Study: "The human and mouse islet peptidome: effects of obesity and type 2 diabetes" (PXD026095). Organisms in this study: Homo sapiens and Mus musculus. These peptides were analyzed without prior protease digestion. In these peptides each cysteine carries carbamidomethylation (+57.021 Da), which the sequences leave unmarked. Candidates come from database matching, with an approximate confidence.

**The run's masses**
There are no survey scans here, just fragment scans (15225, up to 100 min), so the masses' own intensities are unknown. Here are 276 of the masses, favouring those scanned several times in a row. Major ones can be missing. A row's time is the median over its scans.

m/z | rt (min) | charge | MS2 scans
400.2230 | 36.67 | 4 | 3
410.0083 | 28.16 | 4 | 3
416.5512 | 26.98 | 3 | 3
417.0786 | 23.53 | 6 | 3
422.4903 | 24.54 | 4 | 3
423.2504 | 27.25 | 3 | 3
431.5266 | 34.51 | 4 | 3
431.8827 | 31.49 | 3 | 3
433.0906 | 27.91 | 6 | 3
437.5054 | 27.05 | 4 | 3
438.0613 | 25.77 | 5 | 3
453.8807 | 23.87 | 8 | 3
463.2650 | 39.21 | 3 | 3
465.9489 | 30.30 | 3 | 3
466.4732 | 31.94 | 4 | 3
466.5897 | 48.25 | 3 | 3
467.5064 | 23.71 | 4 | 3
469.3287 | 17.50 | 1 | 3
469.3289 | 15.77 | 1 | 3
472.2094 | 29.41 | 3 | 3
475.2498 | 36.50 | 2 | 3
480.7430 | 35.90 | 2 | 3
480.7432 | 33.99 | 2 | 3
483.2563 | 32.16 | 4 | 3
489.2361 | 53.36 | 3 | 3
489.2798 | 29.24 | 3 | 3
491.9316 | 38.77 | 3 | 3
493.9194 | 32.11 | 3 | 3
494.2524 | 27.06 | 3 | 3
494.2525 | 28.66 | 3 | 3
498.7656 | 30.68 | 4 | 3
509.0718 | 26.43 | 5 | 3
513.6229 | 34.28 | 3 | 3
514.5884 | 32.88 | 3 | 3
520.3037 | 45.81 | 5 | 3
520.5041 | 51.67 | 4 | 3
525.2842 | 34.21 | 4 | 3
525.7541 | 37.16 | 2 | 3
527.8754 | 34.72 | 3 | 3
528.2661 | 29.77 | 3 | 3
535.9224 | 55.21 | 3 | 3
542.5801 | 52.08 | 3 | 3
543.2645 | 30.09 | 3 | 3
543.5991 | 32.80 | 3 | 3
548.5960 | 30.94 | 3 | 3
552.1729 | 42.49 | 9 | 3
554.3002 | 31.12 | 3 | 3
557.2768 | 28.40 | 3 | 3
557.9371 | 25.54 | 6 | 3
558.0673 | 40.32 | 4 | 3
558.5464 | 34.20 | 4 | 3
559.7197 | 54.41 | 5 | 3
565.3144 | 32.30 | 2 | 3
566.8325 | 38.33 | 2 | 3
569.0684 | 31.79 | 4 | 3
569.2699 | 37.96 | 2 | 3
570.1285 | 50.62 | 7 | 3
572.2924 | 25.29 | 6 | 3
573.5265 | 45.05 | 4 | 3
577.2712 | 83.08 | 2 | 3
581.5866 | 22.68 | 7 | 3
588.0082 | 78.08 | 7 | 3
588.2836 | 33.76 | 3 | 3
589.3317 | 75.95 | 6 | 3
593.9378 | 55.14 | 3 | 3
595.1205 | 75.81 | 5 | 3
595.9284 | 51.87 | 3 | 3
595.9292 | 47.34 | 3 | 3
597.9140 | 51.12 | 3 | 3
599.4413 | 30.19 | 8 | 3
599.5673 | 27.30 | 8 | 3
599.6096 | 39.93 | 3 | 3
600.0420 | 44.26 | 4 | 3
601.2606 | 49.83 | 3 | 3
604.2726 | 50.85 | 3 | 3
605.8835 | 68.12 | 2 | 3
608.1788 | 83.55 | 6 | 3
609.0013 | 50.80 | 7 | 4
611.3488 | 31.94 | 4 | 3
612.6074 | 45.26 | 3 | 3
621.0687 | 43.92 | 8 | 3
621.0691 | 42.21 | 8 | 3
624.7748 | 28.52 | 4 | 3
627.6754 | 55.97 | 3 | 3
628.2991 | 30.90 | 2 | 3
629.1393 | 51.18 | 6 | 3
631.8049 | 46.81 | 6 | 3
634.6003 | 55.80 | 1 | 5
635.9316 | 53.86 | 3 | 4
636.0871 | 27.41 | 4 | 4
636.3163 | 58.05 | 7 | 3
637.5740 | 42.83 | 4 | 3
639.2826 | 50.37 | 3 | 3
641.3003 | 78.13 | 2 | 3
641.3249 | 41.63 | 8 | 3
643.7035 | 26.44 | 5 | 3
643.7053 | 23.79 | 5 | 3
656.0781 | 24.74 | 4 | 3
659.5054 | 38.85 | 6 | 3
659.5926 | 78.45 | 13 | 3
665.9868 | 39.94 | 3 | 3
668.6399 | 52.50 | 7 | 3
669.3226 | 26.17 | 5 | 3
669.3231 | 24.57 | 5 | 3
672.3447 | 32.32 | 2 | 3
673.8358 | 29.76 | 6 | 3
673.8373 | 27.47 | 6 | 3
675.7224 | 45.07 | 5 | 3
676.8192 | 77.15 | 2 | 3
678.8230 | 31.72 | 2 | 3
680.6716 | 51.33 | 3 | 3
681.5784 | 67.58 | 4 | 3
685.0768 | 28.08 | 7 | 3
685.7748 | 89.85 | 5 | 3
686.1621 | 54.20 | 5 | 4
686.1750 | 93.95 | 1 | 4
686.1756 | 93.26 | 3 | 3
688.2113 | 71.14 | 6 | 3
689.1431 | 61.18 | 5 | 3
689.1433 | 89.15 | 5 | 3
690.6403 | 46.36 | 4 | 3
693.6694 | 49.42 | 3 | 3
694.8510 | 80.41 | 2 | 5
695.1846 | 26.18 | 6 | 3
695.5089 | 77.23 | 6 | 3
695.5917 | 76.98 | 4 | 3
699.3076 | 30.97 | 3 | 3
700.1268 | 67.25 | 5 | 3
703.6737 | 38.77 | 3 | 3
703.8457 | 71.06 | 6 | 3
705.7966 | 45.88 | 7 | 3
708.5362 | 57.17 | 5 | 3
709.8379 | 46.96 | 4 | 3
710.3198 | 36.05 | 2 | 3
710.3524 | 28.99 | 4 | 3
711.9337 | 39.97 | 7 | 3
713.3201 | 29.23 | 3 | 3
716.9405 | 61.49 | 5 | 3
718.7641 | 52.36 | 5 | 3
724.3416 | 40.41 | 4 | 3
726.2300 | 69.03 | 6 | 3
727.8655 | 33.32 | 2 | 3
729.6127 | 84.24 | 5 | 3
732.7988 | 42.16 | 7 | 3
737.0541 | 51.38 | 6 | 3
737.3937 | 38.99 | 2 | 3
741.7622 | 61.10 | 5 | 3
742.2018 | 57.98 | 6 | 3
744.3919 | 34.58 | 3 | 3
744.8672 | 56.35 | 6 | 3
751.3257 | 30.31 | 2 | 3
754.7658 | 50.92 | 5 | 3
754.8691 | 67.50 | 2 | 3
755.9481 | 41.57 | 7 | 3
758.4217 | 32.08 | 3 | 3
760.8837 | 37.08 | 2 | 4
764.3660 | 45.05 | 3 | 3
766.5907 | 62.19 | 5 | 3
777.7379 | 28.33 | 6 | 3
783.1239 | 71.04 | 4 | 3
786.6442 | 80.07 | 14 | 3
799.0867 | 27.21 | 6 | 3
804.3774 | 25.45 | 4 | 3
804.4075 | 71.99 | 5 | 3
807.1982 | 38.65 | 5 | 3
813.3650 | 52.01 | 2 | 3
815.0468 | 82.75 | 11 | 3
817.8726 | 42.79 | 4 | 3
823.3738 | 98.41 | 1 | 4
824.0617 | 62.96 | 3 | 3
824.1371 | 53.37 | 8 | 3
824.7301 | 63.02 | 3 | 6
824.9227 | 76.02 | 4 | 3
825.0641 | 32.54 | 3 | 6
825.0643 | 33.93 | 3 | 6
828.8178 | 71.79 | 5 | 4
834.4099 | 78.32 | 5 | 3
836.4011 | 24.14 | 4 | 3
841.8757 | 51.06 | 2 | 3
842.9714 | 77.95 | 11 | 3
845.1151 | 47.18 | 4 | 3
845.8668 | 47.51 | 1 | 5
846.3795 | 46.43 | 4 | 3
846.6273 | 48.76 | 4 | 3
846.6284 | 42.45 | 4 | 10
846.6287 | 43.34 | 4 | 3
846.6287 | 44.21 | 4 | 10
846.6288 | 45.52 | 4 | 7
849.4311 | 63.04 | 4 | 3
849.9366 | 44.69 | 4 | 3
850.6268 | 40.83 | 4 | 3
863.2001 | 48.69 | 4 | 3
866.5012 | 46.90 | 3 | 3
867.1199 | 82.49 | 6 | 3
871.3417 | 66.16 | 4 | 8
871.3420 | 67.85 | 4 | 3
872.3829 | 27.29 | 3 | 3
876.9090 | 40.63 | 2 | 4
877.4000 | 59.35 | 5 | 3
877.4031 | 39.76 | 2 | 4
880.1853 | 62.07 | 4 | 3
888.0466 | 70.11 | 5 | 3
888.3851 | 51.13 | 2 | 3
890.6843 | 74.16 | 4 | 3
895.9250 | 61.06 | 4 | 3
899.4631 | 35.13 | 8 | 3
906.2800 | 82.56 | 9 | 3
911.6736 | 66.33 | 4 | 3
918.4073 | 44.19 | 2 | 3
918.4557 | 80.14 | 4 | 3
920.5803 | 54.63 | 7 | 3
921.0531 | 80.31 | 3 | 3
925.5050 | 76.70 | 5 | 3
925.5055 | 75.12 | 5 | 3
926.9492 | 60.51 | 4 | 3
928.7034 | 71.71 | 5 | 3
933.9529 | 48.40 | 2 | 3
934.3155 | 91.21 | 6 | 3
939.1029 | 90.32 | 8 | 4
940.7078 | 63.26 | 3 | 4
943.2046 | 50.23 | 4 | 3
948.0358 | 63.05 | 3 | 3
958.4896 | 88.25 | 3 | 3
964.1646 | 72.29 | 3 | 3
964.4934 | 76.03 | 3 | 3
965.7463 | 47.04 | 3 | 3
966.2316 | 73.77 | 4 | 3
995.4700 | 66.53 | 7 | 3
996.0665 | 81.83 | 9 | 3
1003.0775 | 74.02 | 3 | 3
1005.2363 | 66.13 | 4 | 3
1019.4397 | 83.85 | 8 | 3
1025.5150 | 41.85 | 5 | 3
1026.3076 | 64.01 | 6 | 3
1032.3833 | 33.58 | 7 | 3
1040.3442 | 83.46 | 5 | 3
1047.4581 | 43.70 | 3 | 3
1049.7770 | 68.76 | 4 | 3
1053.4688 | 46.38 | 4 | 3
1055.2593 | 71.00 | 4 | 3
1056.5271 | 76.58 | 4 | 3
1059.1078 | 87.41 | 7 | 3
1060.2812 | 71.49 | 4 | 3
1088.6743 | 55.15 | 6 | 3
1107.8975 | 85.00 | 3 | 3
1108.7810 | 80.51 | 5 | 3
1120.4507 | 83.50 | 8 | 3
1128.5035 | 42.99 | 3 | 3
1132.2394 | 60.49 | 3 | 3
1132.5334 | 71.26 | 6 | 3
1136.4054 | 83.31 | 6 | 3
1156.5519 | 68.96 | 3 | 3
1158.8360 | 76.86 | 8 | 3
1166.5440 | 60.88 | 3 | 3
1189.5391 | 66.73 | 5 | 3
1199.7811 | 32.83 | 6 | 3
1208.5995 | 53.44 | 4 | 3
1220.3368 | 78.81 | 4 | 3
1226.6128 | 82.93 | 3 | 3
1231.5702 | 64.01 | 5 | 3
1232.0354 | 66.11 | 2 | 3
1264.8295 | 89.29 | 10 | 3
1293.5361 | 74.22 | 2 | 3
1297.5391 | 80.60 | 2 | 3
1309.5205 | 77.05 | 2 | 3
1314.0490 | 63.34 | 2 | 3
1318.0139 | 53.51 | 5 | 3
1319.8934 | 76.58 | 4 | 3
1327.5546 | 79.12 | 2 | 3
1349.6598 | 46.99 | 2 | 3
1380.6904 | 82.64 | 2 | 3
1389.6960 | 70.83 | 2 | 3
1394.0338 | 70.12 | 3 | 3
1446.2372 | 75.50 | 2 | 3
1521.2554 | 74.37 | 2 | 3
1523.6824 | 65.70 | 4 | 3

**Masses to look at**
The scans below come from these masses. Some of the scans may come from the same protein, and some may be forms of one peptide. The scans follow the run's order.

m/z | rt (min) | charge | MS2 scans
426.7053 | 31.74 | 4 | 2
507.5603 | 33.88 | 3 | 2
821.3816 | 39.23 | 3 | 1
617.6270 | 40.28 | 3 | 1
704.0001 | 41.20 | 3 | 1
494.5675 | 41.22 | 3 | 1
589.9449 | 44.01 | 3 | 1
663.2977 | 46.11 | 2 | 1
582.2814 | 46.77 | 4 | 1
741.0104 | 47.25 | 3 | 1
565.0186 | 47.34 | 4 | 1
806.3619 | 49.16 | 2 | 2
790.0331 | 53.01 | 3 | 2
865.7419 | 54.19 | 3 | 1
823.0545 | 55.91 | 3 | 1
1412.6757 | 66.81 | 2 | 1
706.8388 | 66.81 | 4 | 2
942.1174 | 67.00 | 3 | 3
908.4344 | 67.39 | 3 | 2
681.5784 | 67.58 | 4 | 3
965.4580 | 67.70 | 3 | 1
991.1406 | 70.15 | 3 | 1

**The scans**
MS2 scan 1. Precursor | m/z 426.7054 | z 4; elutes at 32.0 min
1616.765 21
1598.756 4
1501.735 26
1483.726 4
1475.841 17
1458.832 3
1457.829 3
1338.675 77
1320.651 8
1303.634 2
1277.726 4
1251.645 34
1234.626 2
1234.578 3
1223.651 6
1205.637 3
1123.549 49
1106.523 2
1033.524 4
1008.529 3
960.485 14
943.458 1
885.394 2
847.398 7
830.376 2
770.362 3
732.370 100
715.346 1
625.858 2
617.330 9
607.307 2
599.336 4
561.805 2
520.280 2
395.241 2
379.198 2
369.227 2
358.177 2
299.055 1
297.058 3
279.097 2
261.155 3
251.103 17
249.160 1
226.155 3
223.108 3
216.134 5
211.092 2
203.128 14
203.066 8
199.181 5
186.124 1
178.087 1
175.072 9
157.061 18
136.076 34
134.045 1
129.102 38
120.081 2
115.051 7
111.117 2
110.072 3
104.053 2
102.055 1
Fragment annotation: y1 = 134.045, y6 = 732.370, y7 = 847.398, y8 = 960.485, y9 = 1123.549, y10 = 1251.645, y11 = 1338.675, y12 = 1501.735, y13 = 1616.765, b2 = 203.066, y6-NH3 = 715.346, y6-NH3^2+ = 358.177, y7-NH3 = 830.376, y8-NH3 = 943.458, y9-NH3 = 1106.523, y10-NH3 = 1234.626, y11-H2O = 1320.651, y12-H2O = 1483.726, y13-H2O = 1598.756, a2 = 175.072, internal SK = 216.134, internal YS-CO = 223.108, internal YS = 251.103, internal DY = 279.097, internal YSK = 379.198, internal KYLD = 520.280, Imm-Y = 136.076
Peptide: SDYSKYLDSRRAQD
Reliability: near certain, 99%
Also possible: -
From: Pro-glucagon (GCG, P01275, Homo sapiens)

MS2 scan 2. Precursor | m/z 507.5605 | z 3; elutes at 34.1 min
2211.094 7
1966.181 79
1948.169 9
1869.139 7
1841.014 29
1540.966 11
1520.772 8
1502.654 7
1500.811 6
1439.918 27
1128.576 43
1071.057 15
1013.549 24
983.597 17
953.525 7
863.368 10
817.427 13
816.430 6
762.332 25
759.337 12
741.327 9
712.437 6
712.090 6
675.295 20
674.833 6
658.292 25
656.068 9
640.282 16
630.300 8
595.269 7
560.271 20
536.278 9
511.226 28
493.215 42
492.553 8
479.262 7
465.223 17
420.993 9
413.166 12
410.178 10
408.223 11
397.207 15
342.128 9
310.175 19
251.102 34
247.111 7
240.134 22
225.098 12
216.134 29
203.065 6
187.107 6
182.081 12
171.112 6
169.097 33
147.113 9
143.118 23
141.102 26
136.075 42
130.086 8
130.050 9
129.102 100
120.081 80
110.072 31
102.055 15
Fragment annotation: y1 = 182.081, y2 = 310.175, y3 = 397.207, y4 = 560.271, y5 = 675.295, y6 = 762.332, y7 = 863.368, b2 = 225.098, b4 = 410.178, b5 = 511.226, b6 = 658.292, b7 = 759.337, b5-H2O = 493.215, b5-H2O^2+ = 247.111, b6-H2O = 640.282, b7-H2O = 741.327, a6 = 630.300, Imm-H = 110.072, Imm-F = 120.081, Imm-Y = 136.075
Peptide: HSQGTFTSDYSKY
Reliability: near certain, 99%
Also possible: -
From: Pro-glucagon (GCG, P01275, Homo sapiens)

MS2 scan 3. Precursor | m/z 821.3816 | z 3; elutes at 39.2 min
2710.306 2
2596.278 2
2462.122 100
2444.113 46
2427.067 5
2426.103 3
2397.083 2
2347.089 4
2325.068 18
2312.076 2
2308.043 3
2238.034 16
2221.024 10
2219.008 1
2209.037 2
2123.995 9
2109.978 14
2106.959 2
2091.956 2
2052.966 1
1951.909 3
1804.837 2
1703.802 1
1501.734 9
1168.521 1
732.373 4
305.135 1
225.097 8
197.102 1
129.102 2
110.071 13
Compared with scan 2, the neutral mass is about 941.46 Da heavier. The peaks in common include that scan's b2. Moved by the same mass: scan 2's y4 to 1501.734 (y12 here), y6 to 1703.802 (y14 here), y7 to 1804.837 (y15 here).
Fragment annotation: y6 = 732.373, y12 = 1501.734, y14 = 1703.802, y15 = 1804.837, y16 = 1951.909, y17 = 2052.966, y18 = 2109.978, y19 = 2238.034, y20 = 2325.068, b2 = 225.097, y18-H2O = 2091.956, y19-NH3 = 2221.024, y20-NH3 = 2308.043, b20-NH3 = 2312.076, a2 = 197.102, p = 2462.122, Imm-H = 110.071
Peptide: HSQGTFTSDYSKYLDSRRAQD
Reliability: very likely, 90%
Also possible: -
From: Pro-glucagon (GCG, P01275, Homo sapiens)

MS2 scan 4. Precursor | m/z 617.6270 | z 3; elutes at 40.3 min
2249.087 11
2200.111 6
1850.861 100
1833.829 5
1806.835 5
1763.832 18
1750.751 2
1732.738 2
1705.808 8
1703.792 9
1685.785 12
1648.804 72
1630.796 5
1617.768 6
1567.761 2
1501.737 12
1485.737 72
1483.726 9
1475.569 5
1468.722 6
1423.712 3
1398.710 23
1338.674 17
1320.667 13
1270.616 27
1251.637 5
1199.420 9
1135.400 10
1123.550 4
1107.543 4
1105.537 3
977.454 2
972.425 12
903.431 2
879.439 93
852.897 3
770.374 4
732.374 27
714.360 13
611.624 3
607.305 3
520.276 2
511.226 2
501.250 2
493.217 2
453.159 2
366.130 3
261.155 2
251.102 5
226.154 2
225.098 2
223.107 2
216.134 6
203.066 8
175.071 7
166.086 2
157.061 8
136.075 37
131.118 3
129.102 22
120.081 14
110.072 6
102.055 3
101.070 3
Relative to scan 1, this peptide measures about 147.07 Da heavier. The peaks in common include scan 1's b2. Moved by the same mass: that scan's y6 to 879.439 (y7 here), y8 to 1107.543 (y9 here), y9 to 1270.616 (y10 here), y10 to 1398.710 (y11 here), y11 to 1485.737 (y12 here).
Fragment annotation: y1 = 166.086, y7 = 879.439, y9 = 1107.543, y10 = 1270.616, y11 = 1398.710, y12 = 1485.737, y13 = 1648.804, y14 = 1763.832, b2 = 203.066, b3 = 366.130, b4 = 453.159, b8 = 972.425, b14 = 1685.785, y12-NH3 = 1468.722, y13-H2O = 1630.796, a2 = 175.071, p-H2O^3+ = 611.624, p = 1850.861, internal SK = 216.134, internal YS-CO = 223.107, internal YS = 251.102, internal KYLD = 520.276, Imm-Q = 101.070, Imm-F = 120.081, Imm-Y = 136.075
Peptide: SDYSKYLDSRRAQDF
Reliability: near certain, 99%
Also possible: -
From: Pro-glucagon (GCG, P01275, Homo sapiens)

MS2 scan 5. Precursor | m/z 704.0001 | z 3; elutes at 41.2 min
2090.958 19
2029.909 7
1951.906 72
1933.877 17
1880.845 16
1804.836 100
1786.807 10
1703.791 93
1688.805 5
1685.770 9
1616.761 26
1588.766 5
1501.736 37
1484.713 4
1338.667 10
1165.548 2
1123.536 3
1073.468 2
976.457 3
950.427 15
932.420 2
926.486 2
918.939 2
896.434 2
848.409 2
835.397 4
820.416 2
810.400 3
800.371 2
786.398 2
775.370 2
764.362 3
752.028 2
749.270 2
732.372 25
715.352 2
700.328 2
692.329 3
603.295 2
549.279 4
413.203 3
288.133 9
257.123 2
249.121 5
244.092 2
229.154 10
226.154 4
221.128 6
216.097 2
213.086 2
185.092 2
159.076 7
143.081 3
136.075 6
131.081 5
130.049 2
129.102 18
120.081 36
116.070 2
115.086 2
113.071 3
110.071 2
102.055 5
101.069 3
Against scan 3, the neutral mass is about 352.14 Da lighter. Recurring here: that scan's y6, y12, y14, y15 and y16.
Fragment annotation: y6 = 732.372, y9 = 1123.536, y11 = 1338.667, y12 = 1501.736, y13 = 1616.761, y14 = 1703.791, y15 = 1804.836, y16 = 1951.906, y16^2+ = 976.457, b2 = 159.076, y2-H2O = 244.092, y6-NH3 = 715.352, y12-NH3 = 1484.713, y13-NH3^2+ = 800.371, y14-H2O = 1685.770, b3-H2O = 288.133, a2 = 131.081, internal TF-CO = 221.128, internal TF = 249.121, Imm-Q = 101.069, Imm-F = 120.081, Imm-Y = 136.075
Peptide: GTFTSDYSKYLDSRRAQD
Reliability: very likely, 90%
Also possible: -
From: Pro-glucagon (GCG, P01275, Homo sapiens)
Looks chimeric with: RSFSASQADPLSDPDQM(ox)NE/3 at m/z 704.31, with b5 = 549.279, y6 = 749.270, b7 = 764.362, b8 = 835.397, b9 = 950.427

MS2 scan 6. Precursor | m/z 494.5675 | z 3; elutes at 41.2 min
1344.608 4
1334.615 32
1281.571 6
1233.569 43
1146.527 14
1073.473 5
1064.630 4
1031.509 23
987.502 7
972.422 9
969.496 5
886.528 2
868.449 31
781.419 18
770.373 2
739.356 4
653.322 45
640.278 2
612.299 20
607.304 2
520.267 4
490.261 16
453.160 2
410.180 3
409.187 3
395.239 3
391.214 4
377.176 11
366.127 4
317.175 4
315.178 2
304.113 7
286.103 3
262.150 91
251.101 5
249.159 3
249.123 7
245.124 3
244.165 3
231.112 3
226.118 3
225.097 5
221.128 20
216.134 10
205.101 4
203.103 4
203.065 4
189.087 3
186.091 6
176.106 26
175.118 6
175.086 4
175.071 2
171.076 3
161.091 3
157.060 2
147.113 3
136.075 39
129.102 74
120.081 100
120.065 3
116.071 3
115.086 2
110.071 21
Fragment annotation: y1 = 175.118, y2 = 262.150, y3 = 377.176, y4 = 490.261, y5 = 653.322, y6 = 781.419, y6^2+ = 391.214, y7 = 868.449, y8 = 1031.509, y9 = 1146.527, y10 = 1233.569, y11 = 1334.615, b2 = 249.123, y2-NH3 = 245.124, b2-H2O = 231.112, a2 = 221.128, internal TS-CO = 161.091, internal TS-H2O = 171.076, internal SD-CO = 175.071, internal TS = 189.087, internal SD = 203.065, internal SK = 216.134, internal YS = 251.101, internal TSD-H2O = 286.103, internal TSD = 304.113, internal SDY = 366.127, internal SDYS = 453.160, Imm-F = 120.081, Imm-Y = 136.075
Peptide: FTSDYSKYLDSR
Reliability: near certain, 99%
Also possible: -
From: Pro-glucagon (GCG, P01275, Homo sapiens)

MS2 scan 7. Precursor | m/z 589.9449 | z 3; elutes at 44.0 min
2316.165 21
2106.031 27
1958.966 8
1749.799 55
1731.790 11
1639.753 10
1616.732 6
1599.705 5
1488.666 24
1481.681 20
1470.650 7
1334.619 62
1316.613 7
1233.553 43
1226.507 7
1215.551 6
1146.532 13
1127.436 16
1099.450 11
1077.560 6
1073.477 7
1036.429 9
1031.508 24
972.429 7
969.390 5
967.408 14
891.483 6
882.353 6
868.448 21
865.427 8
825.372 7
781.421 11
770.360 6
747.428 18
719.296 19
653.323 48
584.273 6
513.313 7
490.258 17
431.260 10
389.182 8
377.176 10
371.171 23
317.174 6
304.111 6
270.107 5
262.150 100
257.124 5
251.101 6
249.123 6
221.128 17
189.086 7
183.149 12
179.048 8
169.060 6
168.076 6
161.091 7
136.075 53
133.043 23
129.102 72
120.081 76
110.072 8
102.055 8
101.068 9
Compared with scan 6, the neutral mass is about 286.13 Da heavier. Recurring here: that scan's y4, y5, y6, y7, y8, y9, y10 and y11.
Fragment annotation: y2 = 262.150, y3 = 377.176, y4 = 490.258, y5 = 653.323, y6 = 781.421, y7 = 868.448, y8 = 1031.508, y9 = 1146.532, y10 = 1233.553, y11 = 1334.619, y12 = 1481.681, y14 = 1639.753, y10-H2O = 1215.551, y11-H2O = 1316.613, b2-H2O = 168.076, b2-NH3 = 169.060, b3-NH3 = 270.107, b7-H2O = 719.296, b8-H2O = 882.353, b9-H2O = 969.390, b13-H2O = 1488.666, p-NH3^3+ = 584.273, internal TS-CO = 161.091, internal TS = 189.086, internal TF-CO = 221.128, internal TF = 249.123, internal YS = 251.101, internal TSD = 304.111, Imm-F = 120.081, Imm-Y = 136.075
Peptide: QGTFTSDYSKYLDSR
Reliability: near certain, 99%
Also possible: -
From: Pro-glucagon (GCG, P01275, Homo sapiens)

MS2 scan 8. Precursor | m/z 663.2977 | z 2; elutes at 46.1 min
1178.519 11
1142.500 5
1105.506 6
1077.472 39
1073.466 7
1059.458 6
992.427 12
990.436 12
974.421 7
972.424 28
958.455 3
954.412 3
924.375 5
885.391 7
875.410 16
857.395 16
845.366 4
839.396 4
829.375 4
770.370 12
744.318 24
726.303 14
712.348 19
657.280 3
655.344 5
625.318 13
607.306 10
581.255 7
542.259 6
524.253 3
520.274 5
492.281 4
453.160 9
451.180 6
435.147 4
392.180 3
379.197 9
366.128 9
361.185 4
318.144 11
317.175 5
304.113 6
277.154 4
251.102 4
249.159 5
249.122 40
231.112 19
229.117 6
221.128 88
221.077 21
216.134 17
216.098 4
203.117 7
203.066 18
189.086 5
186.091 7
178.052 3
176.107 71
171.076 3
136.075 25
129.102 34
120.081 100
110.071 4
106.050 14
Against scan 6, the neutral mass is about 156.10 Da lighter. Recurring here: scan 6's b2. Moved by the same mass: scan 6's y2 to 106.050 (y1 here), y3 to 221.077 (y2 here), y6 to 625.318 (y5 here), y7 to 712.348 (y6 here), y8 to 875.410 (y7 here).
Fragment annotation: y1 = 106.050, y2 = 221.077, y5 = 625.318, y6 = 712.348, y7 = 875.410, y8 = 990.436, y9 = 1077.472, y10 = 1178.519, b2 = 249.122, b4 = 451.180, b7 = 829.375, b8 = 992.427, b9 = 1105.506, y2-H2O = 203.066, y5-H2O = 607.306, y7-H2O = 857.395, y8-H2O = 972.424, y9-H2O = 1059.458, y10-NH3^2+ = 581.255, b2-H2O = 231.112, b3-H2O = 318.144, b8-H2O = 974.421, a2 = 221.128, internal TS-H2O = 171.076, internal TS = 189.086, internal SK = 216.134, internal LD = 229.117, internal YL-CO = 249.159, internal YS = 251.102, internal YL = 277.154, internal TSD = 304.113, internal YSK-H2O = 361.185, internal SDY = 366.128, internal YSK = 379.197, internal YLD = 392.180, internal SDYS = 453.160, internal SKYL = 492.281, internal KYLD = 520.274, internal YSKY = 542.259, Imm-F = 120.081, Imm-Y = 136.075
Peptide: FTSDYSKYLDS
Reliability: near certain, 99%
Also possible: -
From: Pro-glucagon (GCG, P01275, Homo sapiens)

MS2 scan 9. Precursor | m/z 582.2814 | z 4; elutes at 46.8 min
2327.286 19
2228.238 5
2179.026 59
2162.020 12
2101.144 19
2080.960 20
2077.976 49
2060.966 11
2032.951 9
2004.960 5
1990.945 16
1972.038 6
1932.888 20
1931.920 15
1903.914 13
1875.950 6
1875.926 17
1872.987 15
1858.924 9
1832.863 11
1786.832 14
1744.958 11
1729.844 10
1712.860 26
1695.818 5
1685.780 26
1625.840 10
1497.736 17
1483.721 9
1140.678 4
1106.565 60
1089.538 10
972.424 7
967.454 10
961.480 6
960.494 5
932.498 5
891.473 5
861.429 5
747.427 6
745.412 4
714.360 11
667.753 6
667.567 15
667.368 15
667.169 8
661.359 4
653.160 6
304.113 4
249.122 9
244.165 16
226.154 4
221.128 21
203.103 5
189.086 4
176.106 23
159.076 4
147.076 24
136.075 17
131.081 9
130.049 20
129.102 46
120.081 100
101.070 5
Compared with scan 6, this peptide measures about 844.42 Da heavier. The peaks in common include that scan's b2. Moved by the same mass: that scan's y2 to 1106.565 (y9 here), y5 to 1497.736 (y12 here), y6 to 1625.840 (y13 here), y7 to 1712.860 (y14 here), y8 to 1875.926 (y15 here).
Fragment annotation: y1 = 147.076, y9 = 1106.565, y12 = 1497.736, y13 = 1625.840, y14 = 1712.860, y15 = 1875.926, y16 = 1990.945, y17 = 2077.976, y18 = 2179.026, b2 = 249.122, b16^2+ = 967.454, b17 = 2080.960, y1-NH3 = 130.049, y9-NH3 = 1089.538, y17-NH3 = 2060.966, b18-H2O = 2162.020, a2 = 221.128, internal TS = 189.086, internal TSD = 304.113, Imm-Q = 101.070, Imm-F = 120.081, Imm-Y = 136.075
Peptide: FTSDYSKYLDSRRAQDFVQ
Reliability: near certain, 99%
Also possible: -
From: Pro-glucagon (GCG, P01275, Homo sapiens)

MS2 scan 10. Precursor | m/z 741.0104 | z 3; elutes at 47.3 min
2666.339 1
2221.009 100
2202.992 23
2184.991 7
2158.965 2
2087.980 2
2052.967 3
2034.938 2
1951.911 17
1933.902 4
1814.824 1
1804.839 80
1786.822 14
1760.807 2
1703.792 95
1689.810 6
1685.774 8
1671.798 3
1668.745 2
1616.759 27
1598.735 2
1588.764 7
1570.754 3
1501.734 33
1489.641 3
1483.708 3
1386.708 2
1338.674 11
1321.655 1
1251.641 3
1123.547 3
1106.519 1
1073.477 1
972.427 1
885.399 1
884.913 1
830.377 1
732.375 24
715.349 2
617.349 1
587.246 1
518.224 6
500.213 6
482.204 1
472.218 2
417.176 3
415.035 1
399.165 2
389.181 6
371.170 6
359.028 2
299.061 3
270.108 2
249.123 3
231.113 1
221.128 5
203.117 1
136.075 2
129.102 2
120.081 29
Against scan 5, the neutral mass is about 111.03 Da heavier. Recurring here: that scan's y6, y9, y11, y12, y13, y14, y15 and y16. Moved by the same mass: scan 5's b2 to 270.108 (b3 here).
Fragment annotation: y6 = 732.375, y9 = 1123.547, y10 = 1251.641, y11 = 1338.674, y12 = 1501.734, y13 = 1616.759, y14 = 1703.792, y15 = 1804.839, y16 = 1951.911, y17 = 2052.967, b3 = 270.108, b4 = 417.176, b5 = 518.224, b13 = 1489.641, b18 = 2087.980, y4-NH3 = 472.218, y6-NH3 = 715.349, y7-NH3 = 830.377, y9-NH3 = 1106.519, y11-NH3 = 1321.655, y14-H2O = 1685.774, y15-H2O = 1786.822, y16-H2O = 1933.902, y17-H2O = 2034.938, b4-H2O = 399.165, b5-H2O = 500.213, b6-H2O = 587.246, a4 = 389.181, p = 2221.009, internal TF-CO = 221.128, internal TF-H2O = 231.113, internal TF = 249.123, Imm-F = 120.081, Imm-Y = 136.075
Peptide: (pyro)-QGTFTSDYSKYLDSRRAQD
Reliability: near certain, 99%
Also possible: -
From: Pro-glucagon (GCG, P01275, Homo sapiens)

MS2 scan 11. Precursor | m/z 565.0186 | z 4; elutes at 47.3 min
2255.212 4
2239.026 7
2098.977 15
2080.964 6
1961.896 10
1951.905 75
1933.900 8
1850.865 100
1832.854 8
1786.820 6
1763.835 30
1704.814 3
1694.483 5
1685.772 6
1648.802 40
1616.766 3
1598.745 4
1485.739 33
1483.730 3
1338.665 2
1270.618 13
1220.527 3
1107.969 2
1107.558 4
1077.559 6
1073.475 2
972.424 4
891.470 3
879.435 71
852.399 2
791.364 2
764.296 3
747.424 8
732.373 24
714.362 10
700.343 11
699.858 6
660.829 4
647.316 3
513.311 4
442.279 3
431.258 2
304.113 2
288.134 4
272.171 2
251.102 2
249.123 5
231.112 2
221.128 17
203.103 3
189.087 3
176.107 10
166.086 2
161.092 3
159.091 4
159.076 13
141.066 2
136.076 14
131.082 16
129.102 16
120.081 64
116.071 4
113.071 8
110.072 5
Against scan 5, this peptide measures about 147.07 Da heavier. Recurring here: that scan's b2. Moved by the same mass: that scan's y6 to 879.435 (y7 here), y9 to 1270.618 (y10 here), y11 to 1485.739 (y12 here), y12 to 1648.802 (y13 here), y13 to 1763.835 (y14 here).
Fragment annotation: y1 = 166.086, y7 = 879.435, y9 = 1107.558, y10 = 1270.618, y11^2+ = 699.858, y12 = 1485.739, y13 = 1648.802, y14 = 1763.835, y15 = 1850.865, y16 = 1951.905, y17 = 2098.977, b2 = 159.076, y15-H2O = 1832.854, y16-H2O = 1933.900, y17-H2O = 2080.964, b2-H2O = 141.066, b3-H2O = 288.134, a2 = 131.082, internal TS-CO = 161.092, internal TS = 189.087, internal TF-CO = 221.128, internal TF-H2O = 231.112, internal TF = 249.123, internal YS = 251.102, internal TSD = 304.113, Imm-F = 120.081, Imm-Y = 136.076
Peptide: GTFTSDYSKYLDSRRAQDF
Reliability: near certain, 99%
Also possible: -
From: Pro-glucagon (GCG, P01275, Homo sapiens)

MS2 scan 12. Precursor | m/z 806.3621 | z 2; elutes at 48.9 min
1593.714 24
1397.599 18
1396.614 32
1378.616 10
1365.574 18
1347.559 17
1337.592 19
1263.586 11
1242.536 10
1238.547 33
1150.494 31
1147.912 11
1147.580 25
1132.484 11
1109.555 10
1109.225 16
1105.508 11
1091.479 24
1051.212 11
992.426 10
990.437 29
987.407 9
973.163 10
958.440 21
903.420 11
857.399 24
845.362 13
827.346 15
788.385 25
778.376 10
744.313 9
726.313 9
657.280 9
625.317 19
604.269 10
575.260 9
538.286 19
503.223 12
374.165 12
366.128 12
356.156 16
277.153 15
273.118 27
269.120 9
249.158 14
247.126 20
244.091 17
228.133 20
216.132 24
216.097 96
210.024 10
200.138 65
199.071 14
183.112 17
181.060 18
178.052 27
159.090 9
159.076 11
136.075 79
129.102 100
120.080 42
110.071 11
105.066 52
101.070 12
Fragment annotation: y2 = 247.126, y4 = 538.286, y5 = 625.317, y6 = 788.385, y7 = 903.420, y8 = 990.437, y9 = 1091.479, y10 = 1238.547, y12 = 1396.614, b2 = 216.097, b3 = 273.118, b4 = 374.165, b9 = 987.407, b12 = 1365.574, y12-H2O = 1378.616, b2-NH3 = 199.071, b4-H2O = 356.156, b5-H2O = 503.223, b6-H2O = 604.269, b12-H2O = 1347.559, a12 = 1337.592, internal GT = 159.076, internal SK = 216.132, internal YL-CO = 249.158, internal YL = 277.153, internal SDY = 366.128, Imm-Q = 101.070, Imm-F = 120.080, Imm-Y = 136.075
Peptide: SQGTFTSDYSKYLD
Reliability: near certain, 99%
Also possible: -
From: Pro-glucagon (GCG, P01275, Homo sapiens)

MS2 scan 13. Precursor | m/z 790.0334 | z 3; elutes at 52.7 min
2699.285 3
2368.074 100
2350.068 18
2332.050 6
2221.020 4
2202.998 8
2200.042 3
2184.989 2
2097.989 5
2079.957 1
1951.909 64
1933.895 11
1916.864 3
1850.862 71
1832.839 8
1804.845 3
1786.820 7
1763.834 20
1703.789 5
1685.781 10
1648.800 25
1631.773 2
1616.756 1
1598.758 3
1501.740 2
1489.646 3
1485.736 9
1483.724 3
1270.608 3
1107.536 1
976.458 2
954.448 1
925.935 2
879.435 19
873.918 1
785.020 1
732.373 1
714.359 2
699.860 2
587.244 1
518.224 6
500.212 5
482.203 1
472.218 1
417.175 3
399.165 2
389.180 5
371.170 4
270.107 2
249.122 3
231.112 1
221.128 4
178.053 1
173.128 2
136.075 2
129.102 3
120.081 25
Relative to scan 10, the neutral mass is about 147.07 Da heavier. Recurring here: that scan's b3, b4, b5 and b13. Moved by the same mass: that scan's y6 to 879.435 (y7 here), y9 to 1270.608 (y10 here), y11 to 1485.736 (y12 here), y12 to 1648.800 (y13 here), y13 to 1763.834 (y14 here).
Fragment annotation: y7 = 879.435, y10 = 1270.608, y11^2+ = 699.860, y12 = 1485.736, y13 = 1648.800, y14 = 1763.834, y15 = 1850.862, y15^2+ = 925.935, y16 = 1951.909, y16^2+ = 976.458, y18 = 2200.042, b3 = 270.107, b4 = 417.175, b5 = 518.224, b13 = 1489.646, b19 = 2202.998, y13-NH3 = 1631.773, y15-H2O = 1832.839, y16-H2O = 1933.895, b4-H2O = 399.165, b5-H2O = 500.212, b6-H2O = 587.244, b19-H2O = 2184.989, a4 = 389.180, p = 2368.074, internal TF-CO = 221.128, internal TF-H2O = 231.112, internal TF = 249.122, Imm-F = 120.081, Imm-Y = 136.075
Peptide: (pyro)-QGTFTSDYSKYLDSRRAQDF
Reliability: near certain, 99%
Also possible: -
From: Pro-glucagon (GCG, P01275, Homo sapiens)

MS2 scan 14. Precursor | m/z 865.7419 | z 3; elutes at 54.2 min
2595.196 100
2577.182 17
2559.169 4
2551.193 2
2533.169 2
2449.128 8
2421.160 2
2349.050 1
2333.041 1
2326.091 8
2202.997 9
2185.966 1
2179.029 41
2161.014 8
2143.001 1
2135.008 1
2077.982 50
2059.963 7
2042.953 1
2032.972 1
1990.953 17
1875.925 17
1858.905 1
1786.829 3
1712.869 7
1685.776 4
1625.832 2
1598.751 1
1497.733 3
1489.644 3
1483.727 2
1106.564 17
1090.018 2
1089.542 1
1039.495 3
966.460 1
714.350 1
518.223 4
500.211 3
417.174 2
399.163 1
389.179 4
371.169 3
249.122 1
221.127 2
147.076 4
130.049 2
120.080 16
Against scan 13, the neutral mass is about 227.13 Da heavier. Shared peaks include that scan's b4, b5, b13 and b19. Moved by the same mass: scan 13's y7 to 1106.564 (y9 here), y10 to 1497.733 (y12 here), y12 to 1712.869 (y14 here), y13 to 1875.925 (y15 here), y14 to 1990.953 (y16 here).
Fragment annotation: y1 = 147.076, y9 = 1106.564, y12 = 1497.733, y13 = 1625.832, y14 = 1712.869, y15 = 1875.925, y16 = 1990.953, y17 = 2077.982, y17^2+ = 1039.495, y18 = 2179.029, y18^2+ = 1090.018, y19 = 2326.091, b4 = 417.174, b5 = 518.223, b13 = 1489.644, b19 = 2202.997, b21 = 2449.128, y1-NH3 = 130.049, y9-NH3 = 1089.542, y15-NH3 = 1858.905, y17-H2O = 2059.963, y18-H2O = 2161.014, b4-H2O = 399.163, b5-H2O = 500.211, b19-NH3 = 2185.966, b20-NH3 = 2333.041, a4 = 389.179, p = 2595.196, internal TF-CO = 221.127, internal TF = 249.122, Imm-F = 120.080
Peptide: (pyro)-QGTFTSDYSKYLDSRRAQDFVQ
Reliability: near certain, 99%
Also possible: -
From: Pro-glucagon (GCG, P01275, Homo sapiens)

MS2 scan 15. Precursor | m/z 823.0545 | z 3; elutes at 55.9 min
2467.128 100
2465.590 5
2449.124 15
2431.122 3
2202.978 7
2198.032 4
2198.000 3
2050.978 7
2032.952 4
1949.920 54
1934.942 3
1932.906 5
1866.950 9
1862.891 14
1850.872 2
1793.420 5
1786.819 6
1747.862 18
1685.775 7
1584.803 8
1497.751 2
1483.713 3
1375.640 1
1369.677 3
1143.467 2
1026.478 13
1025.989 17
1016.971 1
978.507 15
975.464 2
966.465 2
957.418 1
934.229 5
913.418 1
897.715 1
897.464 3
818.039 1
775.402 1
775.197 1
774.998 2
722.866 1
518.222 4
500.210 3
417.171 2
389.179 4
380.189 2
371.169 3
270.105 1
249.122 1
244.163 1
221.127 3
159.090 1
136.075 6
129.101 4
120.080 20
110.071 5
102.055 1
Against scan 13, the neutral mass is about 99.06 Da heavier. Shared peaks include scan 13's b3, b4, b5 and b19. Moved by the same mass: that scan's y7 to 978.507 (y8 here), y10 to 1369.677 (y11 here), y12 to 1584.803 (y13 here), y13 to 1747.862 (y14 here), y14 to 1862.891 (y15 here).
Fragment annotation: y8 = 978.507, y11 = 1369.677, y13 = 1584.803, y14 = 1747.862, y15 = 1862.891, y16 = 1949.920, y16^2+ = 975.464, y17 = 2050.978, y17^2+ = 1025.989, y18 = 2198.032, b3 = 270.105, b4 = 417.171, b5 = 518.222, b19 = 2202.978, y16-NH3 = 1932.906, y16-H2O^2+ = 966.465, y17-H2O = 2032.952, b5-H2O = 500.210, a4 = 389.179, p = 2467.128, internal TF-CO = 221.127, internal TF = 249.122, Imm-F = 120.080, Imm-Y = 136.075
Peptide: (pyro)-QGTFTSDYSKYLDSRRAQDFV
Reliability: near certain, 99%
Also possible: -
From: Pro-glucagon (GCG, P01275, Homo sapiens)

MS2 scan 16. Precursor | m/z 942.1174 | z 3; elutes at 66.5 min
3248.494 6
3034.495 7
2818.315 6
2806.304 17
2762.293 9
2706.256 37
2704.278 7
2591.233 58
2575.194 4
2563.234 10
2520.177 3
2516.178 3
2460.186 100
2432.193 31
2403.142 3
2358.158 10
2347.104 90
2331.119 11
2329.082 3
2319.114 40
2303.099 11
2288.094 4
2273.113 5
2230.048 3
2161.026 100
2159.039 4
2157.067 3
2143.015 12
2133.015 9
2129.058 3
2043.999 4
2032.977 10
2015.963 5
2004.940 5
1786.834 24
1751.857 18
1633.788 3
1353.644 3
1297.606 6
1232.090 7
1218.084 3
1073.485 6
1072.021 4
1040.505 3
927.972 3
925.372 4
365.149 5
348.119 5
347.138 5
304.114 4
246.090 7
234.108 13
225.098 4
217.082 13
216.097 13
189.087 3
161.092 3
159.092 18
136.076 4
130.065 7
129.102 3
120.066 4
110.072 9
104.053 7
Fragment annotation: y1 = 120.066, y2 = 234.108, y3 = 365.149, y14 = 1751.857, y17^2+ = 1072.021, y19 = 2358.158, b2 = 189.087, b3 = 304.114, b9 = 1073.485, b15 = 1786.834, b17 = 2032.977, b18 = 2161.026, b19 = 2347.104, b20 = 2460.186, b21 = 2591.233, y2-H2O = 216.097, y2-NH3 = 217.082, y3-H2O = 347.138, y3-NH3 = 348.119, y22-NH3 = 2706.256, y22-NH3^2+ = 1353.644, b19-H2O = 2329.082, a2 = 161.092, a19 = 2319.114, a20 = 2432.193, a21 = 2563.234, internal MN = 246.090, Imm-M = 104.053, Imm-Y = 136.076, Imm-W = 159.092
Peptide: TSDYSKYLDSRRAQDFVQWLMNT
Reliability: near certain, 99%
Also possible: -
From: Pro-glucagon (GCG, P01275, Homo sapiens)

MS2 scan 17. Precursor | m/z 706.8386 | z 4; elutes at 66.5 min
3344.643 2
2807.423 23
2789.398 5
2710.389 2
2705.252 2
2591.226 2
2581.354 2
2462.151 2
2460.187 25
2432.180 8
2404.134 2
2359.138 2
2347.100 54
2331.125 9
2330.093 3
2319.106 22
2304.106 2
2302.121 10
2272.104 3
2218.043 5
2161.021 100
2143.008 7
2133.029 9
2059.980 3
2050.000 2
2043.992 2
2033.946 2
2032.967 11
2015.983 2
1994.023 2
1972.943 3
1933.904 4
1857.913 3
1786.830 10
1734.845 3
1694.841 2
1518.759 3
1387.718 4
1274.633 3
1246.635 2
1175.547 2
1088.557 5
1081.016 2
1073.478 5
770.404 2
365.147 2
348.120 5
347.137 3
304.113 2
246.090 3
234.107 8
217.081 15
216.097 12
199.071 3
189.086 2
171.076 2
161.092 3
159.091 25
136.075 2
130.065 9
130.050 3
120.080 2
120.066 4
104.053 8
The same neutral mass as scan 16, at another charge and at about the same time. Shared peaks include that scan's b17, b18, b19, b20, b21, y1, y2 and y3.
Fragment annotation: y1 = 120.066, y2 = 234.107, y3 = 365.147, b2 = 189.086, b3 = 304.113, b9 = 1073.478, b15 = 1786.830, b16 = 1933.904, b17 = 2032.967, b18 = 2161.021, b18^2+ = 1081.016, b19 = 2347.100, b20 = 2460.187, b21 = 2591.226, b22 = 2705.252, y2-H2O = 216.097, y2-NH3 = 217.081, y3-H2O = 347.137, y3-NH3 = 348.120, y14-NH3 = 1734.845, b2-H2O = 171.076, b19-NH3 = 2330.093, a2 = 161.092, a18 = 2133.029, a19 = 2319.106, a20 = 2432.180, internal MN = 246.090, Imm-M = 104.053, Imm-F = 120.080, Imm-Y = 136.075, Imm-W = 159.091
Peptide: TSDYSKYLDSRRAQDFVQWLMNT
Reliability: near certain, 99%
Also possible: -
From: Pro-glucagon (GCG, P01275, Homo sapiens)

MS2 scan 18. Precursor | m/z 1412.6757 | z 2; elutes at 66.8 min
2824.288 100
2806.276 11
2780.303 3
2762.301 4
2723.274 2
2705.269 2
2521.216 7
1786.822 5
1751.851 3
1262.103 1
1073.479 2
The same neutral mass as scan 16, in a different charge state and at about the same time. Shared peaks include that scan's b9, b15 and y14.
Fragment annotation: y14 = 1751.851, y20 = 2521.216, y22 = 2723.274, b9 = 1073.479, b15 = 1786.822, b22 = 2705.269
Peptide: TSDYSKYLDSRRAQDFVQWLMNT
Reliability: toss-up, 60%
Also possible: -
From: Pro-glucagon (GCG, P01275, Homo sapiens), if the peptide is right

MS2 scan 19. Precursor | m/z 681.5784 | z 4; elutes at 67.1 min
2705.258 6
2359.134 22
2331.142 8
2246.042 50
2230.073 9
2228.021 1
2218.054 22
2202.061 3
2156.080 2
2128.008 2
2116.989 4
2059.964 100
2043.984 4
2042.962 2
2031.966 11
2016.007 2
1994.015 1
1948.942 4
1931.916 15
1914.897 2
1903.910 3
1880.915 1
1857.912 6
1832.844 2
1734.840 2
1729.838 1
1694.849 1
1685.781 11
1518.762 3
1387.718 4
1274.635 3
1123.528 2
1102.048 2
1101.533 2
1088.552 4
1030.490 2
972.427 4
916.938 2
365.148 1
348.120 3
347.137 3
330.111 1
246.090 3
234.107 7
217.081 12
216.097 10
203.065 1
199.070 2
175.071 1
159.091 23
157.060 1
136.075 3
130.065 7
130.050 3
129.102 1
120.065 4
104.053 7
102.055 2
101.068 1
Against scan 17, this peptide measures about 101.04 Da lighter. Recurring here: scan 17's y1, y2 and y3. Moved by the same mass: that scan's b9 to 972.427 (b8 here), b15 to 1685.781 (b14 here), b16 to 1832.844 (b15 here), b17 to 1931.916 (b16 here), b18 to 2059.964 (b17 here).
Fragment annotation: y1 = 120.065, y2 = 234.107, y3 = 365.148, b2 = 203.065, b8 = 972.427, b14 = 1685.781, b15 = 1832.844, b16 = 1931.916, b17 = 2059.964, b17^2+ = 1030.490, b18 = 2246.042, b18^2+ = 1123.528, b19 = 2359.134, y1-H2O = 102.055, y2-H2O = 216.097, y2-NH3 = 217.081, y3-H2O = 347.137, y14-NH3 = 1734.840, b3-H2O = 348.120, b16-NH3 = 1914.897, b17-NH3 = 2042.962, a2 = 175.071, a16 = 1903.910, a17 = 2031.966, a18 = 2218.054, a19 = 2331.142, internal MN = 246.090, Imm-M = 104.053, Imm-Y = 136.075, Imm-W = 159.091
Peptide: SDYSKYLDSRRAQDFVQWLMNT
Reliability: very likely, 90%
Also possible: -
From: Pro-glucagon (GCG, P01275, Homo sapiens)

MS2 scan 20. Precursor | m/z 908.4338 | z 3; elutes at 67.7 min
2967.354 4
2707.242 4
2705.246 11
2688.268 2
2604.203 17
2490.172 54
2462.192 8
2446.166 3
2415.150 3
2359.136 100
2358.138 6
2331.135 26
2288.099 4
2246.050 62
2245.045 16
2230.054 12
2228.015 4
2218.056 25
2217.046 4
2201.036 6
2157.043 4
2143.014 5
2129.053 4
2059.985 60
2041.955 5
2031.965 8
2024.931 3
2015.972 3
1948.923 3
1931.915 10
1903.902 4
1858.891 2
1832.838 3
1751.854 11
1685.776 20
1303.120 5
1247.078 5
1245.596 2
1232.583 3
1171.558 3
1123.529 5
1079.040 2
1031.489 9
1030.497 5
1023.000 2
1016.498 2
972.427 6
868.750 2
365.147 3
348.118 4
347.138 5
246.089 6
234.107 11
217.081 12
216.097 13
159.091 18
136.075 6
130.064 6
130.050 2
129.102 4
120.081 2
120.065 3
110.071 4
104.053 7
Same neutral mass as scan 19, in a different charge state. Shared peaks include scan 19's b17, b17^2+, b18, b18^2+, b19, y1, y2 and y3.
Fragment annotation: y1 = 120.065, y2 = 234.107, y3 = 365.147, y14 = 1751.854, y17 = 2143.014, y19 = 2358.138, b8 = 972.427, b14 = 1685.776, b15 = 1832.838, b16 = 1931.915, b17 = 2059.985, b17^2+ = 1030.497, b18 = 2246.050, b18^2+ = 1123.529, b19 = 2359.136, b20 = 2490.172, b20^2+ = 1245.596, b21 = 2604.203, y2-H2O = 216.097, y2-NH3 = 217.081, y3-H2O = 347.138, b3-H2O = 348.118, b17-H2O = 2041.955, b19-NH3^2+ = 1171.558, a17 = 2031.965, a18 = 2218.056, a19 = 2331.135, a20 = 2462.192, internal MN = 246.089, Imm-M = 104.053, Imm-F = 120.081, Imm-Y = 136.075, Imm-W = 159.091
Peptide: SDYSKYLDSRRAQDFVQWLMNT
Reliability: near certain, 99%
Also possible: -
From: Pro-glucagon (GCG, P01275, Homo sapiens)

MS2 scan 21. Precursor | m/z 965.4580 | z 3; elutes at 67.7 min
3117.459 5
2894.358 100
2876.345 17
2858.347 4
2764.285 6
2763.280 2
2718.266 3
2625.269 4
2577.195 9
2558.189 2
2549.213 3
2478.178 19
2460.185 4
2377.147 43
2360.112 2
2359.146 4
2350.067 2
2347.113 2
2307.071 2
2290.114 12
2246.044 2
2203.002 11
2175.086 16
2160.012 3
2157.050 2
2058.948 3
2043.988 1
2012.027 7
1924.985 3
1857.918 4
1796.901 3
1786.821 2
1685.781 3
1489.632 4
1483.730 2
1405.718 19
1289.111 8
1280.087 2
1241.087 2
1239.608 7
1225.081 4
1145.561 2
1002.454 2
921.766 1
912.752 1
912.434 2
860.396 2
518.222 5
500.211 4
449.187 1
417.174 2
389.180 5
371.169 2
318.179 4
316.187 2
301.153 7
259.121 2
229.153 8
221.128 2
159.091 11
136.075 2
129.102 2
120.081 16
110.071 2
Relative to scan 14, the neutral mass is about 299.15 Da heavier. Recurring here: scan 14's b4, b5, b13 and b19. Moved by the same mass: that scan's y9 to 1405.718 (y11 here), y12 to 1796.901 (y14 here), y13 to 1924.985 (y15 here), y14 to 2012.027 (y16 here), y15 to 2175.086 (y17 here).
Fragment annotation: y2 = 318.179, y11 = 1405.718, y14 = 1796.901, y15 = 1924.985, y16 = 2012.027, y17 = 2175.086, y18 = 2290.114, y18^2+ = 1145.561, y19 = 2377.147, y20 = 2478.178, y20^2+ = 1239.608, y21 = 2625.269, b4 = 417.174, b5 = 518.222, b13 = 1489.632, b19 = 2203.002, b20 = 2350.067, b21^2+ = 1225.081, b22 = 2577.195, b22^2+ = 1289.111, b23 = 2763.280, y17-H2O = 2157.050, y19-H2O = 2359.146, y19-NH3 = 2360.112, y20-H2O = 2460.185, b5-H2O = 500.211, b22-H2O^2+ = 1280.087, a4 = 389.180, p = 2894.358, Imm-F = 120.081, Imm-Y = 136.075, Imm-W = 159.091, b23 13C = 2764.285
Peptide: (pyro)-QGTFTSDYSKYLDSRRAQDFVQWL
Reliability: very likely, 90%
Also possible: -
From: Pro-glucagon (GCG, P01275, Homo sapiens)

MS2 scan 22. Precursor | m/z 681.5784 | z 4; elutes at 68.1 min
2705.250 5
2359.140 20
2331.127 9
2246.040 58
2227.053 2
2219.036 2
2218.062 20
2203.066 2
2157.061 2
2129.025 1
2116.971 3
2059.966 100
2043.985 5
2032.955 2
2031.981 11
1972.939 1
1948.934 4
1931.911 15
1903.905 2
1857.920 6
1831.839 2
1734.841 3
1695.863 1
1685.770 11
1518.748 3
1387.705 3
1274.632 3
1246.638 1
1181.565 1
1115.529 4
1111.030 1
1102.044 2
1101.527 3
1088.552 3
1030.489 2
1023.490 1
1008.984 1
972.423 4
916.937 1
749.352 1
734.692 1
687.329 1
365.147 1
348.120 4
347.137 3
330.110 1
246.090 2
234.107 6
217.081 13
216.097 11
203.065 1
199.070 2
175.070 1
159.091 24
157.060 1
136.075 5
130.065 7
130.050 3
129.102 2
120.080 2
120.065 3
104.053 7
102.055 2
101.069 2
The same precursor as scan 19. Recurring here: scan 19's b16, b17, b17^2+, b18, b19, y1, y2 and y3.
Fragment annotation: y1 = 120.065, y2 = 234.107, y3 = 365.147, b2 = 203.065, b8 = 972.423, b14 = 1685.770, b15^2+ = 916.937, b16 = 1931.911, b17 = 2059.966, b17^2+ = 1030.489, b17^3+ = 687.329, b18 = 2246.040, b18^3+ = 749.352, b19 = 2359.140, y1-H2O = 102.055, y2-H2O = 216.097, y2-NH3 = 217.081, y3-H2O = 347.137, y14-NH3 = 1734.841, b3-H2O = 348.120, a2 = 175.070, a16 = 1903.905, a17 = 2031.981, a18 = 2218.062, a19 = 2331.127, internal MN = 246.090, Imm-Q = 101.069, Imm-M = 104.053, Imm-F = 120.080, Imm-Y = 136.075, Imm-W = 159.091
Peptide: SDYSKYLDSRRAQDFVQWLMNT
Reliability: very likely, 90%
Also possible: -
From: Pro-glucagon (GCG, P01275, Homo sapiens)

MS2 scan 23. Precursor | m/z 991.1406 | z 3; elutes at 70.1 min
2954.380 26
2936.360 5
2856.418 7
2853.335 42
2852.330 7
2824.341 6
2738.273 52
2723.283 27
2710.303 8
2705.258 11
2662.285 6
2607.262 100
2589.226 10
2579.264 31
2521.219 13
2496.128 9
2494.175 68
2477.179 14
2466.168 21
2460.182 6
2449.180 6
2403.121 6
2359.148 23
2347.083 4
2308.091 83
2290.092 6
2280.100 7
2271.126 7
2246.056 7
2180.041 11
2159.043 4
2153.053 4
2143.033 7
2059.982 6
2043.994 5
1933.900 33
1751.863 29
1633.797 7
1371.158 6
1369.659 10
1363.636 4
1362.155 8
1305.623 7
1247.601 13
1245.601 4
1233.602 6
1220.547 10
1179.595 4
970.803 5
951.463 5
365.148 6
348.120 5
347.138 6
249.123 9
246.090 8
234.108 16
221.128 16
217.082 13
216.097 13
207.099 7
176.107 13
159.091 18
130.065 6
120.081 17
Against scan 16, this peptide measures about 147.07 Da heavier. Recurring here: scan 16's y2, y3 and y14. Shifted by that mass: scan 16's b9 to 1220.547 (b10 here), b15 to 1933.900 (b16 here), b17 to 2180.041 (b18 here), b18 to 2308.091 (b19 here), b19 to 2494.175 (b20 here).
Fragment annotation: y2 = 234.108, y3 = 365.148, y14 = 1751.863, y17 = 2143.033, y18 = 2271.126, y19^2+ = 1179.595, y20 = 2521.219, y22 = 2723.283, y22^2+ = 1362.155, y23 = 2824.341, b2 = 249.123, b10 = 1220.547, b16 = 1933.900, b18 = 2180.041, b19 = 2308.091, b20 = 2494.175, b20^2+ = 1247.601, b21 = 2607.262, b22 = 2738.273, b22^2+ = 1369.659, b23 = 2852.330, y2-H2O = 216.097, y2-NH3 = 217.082, y3-H2O = 347.138, y3-NH3 = 348.120, y22-H2O = 2705.258, b19-H2O = 2290.092, b21-H2O = 2589.226, a2 = 221.128, a19 = 2280.100, a20 = 2466.168, a21 = 2579.264, a22 = 2710.303, internal MN = 246.090, Imm-F = 120.081, Imm-W = 159.091
Peptide: FTSDYSKYLDSRRAQDFVQWLMNT
Reliability: near certain, 99%
Also possible: -
From: Pro-glucagon (GCG, P01275, Homo sapiens)

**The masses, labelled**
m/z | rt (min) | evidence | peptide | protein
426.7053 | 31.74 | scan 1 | SDYSKYLDSRRAQD | GCG
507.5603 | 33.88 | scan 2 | HSQGTFTSDYSKY | GCG
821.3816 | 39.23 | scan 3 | HSQGTFTSDYSKYLDSRRAQD | GCG
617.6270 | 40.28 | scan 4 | SDYSKYLDSRRAQDF | GCG
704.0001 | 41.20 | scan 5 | GTFTSDYSKYLDSRRAQD | GCG
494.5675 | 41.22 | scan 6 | FTSDYSKYLDSR | GCG
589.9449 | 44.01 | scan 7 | QGTFTSDYSKYLDSR | GCG
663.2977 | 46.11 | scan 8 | FTSDYSKYLDS | GCG
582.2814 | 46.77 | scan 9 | FTSDYSKYLDSRRAQDFVQ | GCG
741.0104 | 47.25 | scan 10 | (pyro)-QGTFTSDYSKYLDSRRAQD | GCG
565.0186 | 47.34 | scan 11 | GTFTSDYSKYLDSRRAQDF | GCG
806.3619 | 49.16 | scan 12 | SQGTFTSDYSKYLD | GCG
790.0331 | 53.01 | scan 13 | (pyro)-QGTFTSDYSKYLDSRRAQDF | GCG
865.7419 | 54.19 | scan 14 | (pyro)-QGTFTSDYSKYLDSRRAQDFVQ | GCG
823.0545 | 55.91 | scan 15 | (pyro)-QGTFTSDYSKYLDSRRAQDFV | GCG
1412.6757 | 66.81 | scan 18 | TSDYSKYLDSRRAQDFVQWLMNT (uncertain) | GCG, if the peptide is right
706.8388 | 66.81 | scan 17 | TSDYSKYLDSRRAQDFVQWLMNT | GCG
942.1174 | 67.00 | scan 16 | TSDYSKYLDSRRAQDFVQWLMNT | GCG
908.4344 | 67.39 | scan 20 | SDYSKYLDSRRAQDFVQWLMNT | GCG
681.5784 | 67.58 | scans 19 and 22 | SDYSKYLDSRRAQDFVQWLMNT | GCG
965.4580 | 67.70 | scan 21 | (pyro)-QGTFTSDYSKYLDSRRAQDFVQWL | GCG
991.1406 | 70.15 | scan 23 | FTSDYSKYLDSRRAQDFVQWLMNT | GCG

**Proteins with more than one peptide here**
- Scans 1, 2, 3, 4, 5, 6, 7, 8, 9, 10, 11, 12, 13, 14, 15, 16, 17, 19, 20, 21, 22 and 23: 19 peptides of Pro-glucagon (GCG, P01275, Homo sapiens). These scans cover residues 53-81 of its 180 residues. Scan 18 may belong here too.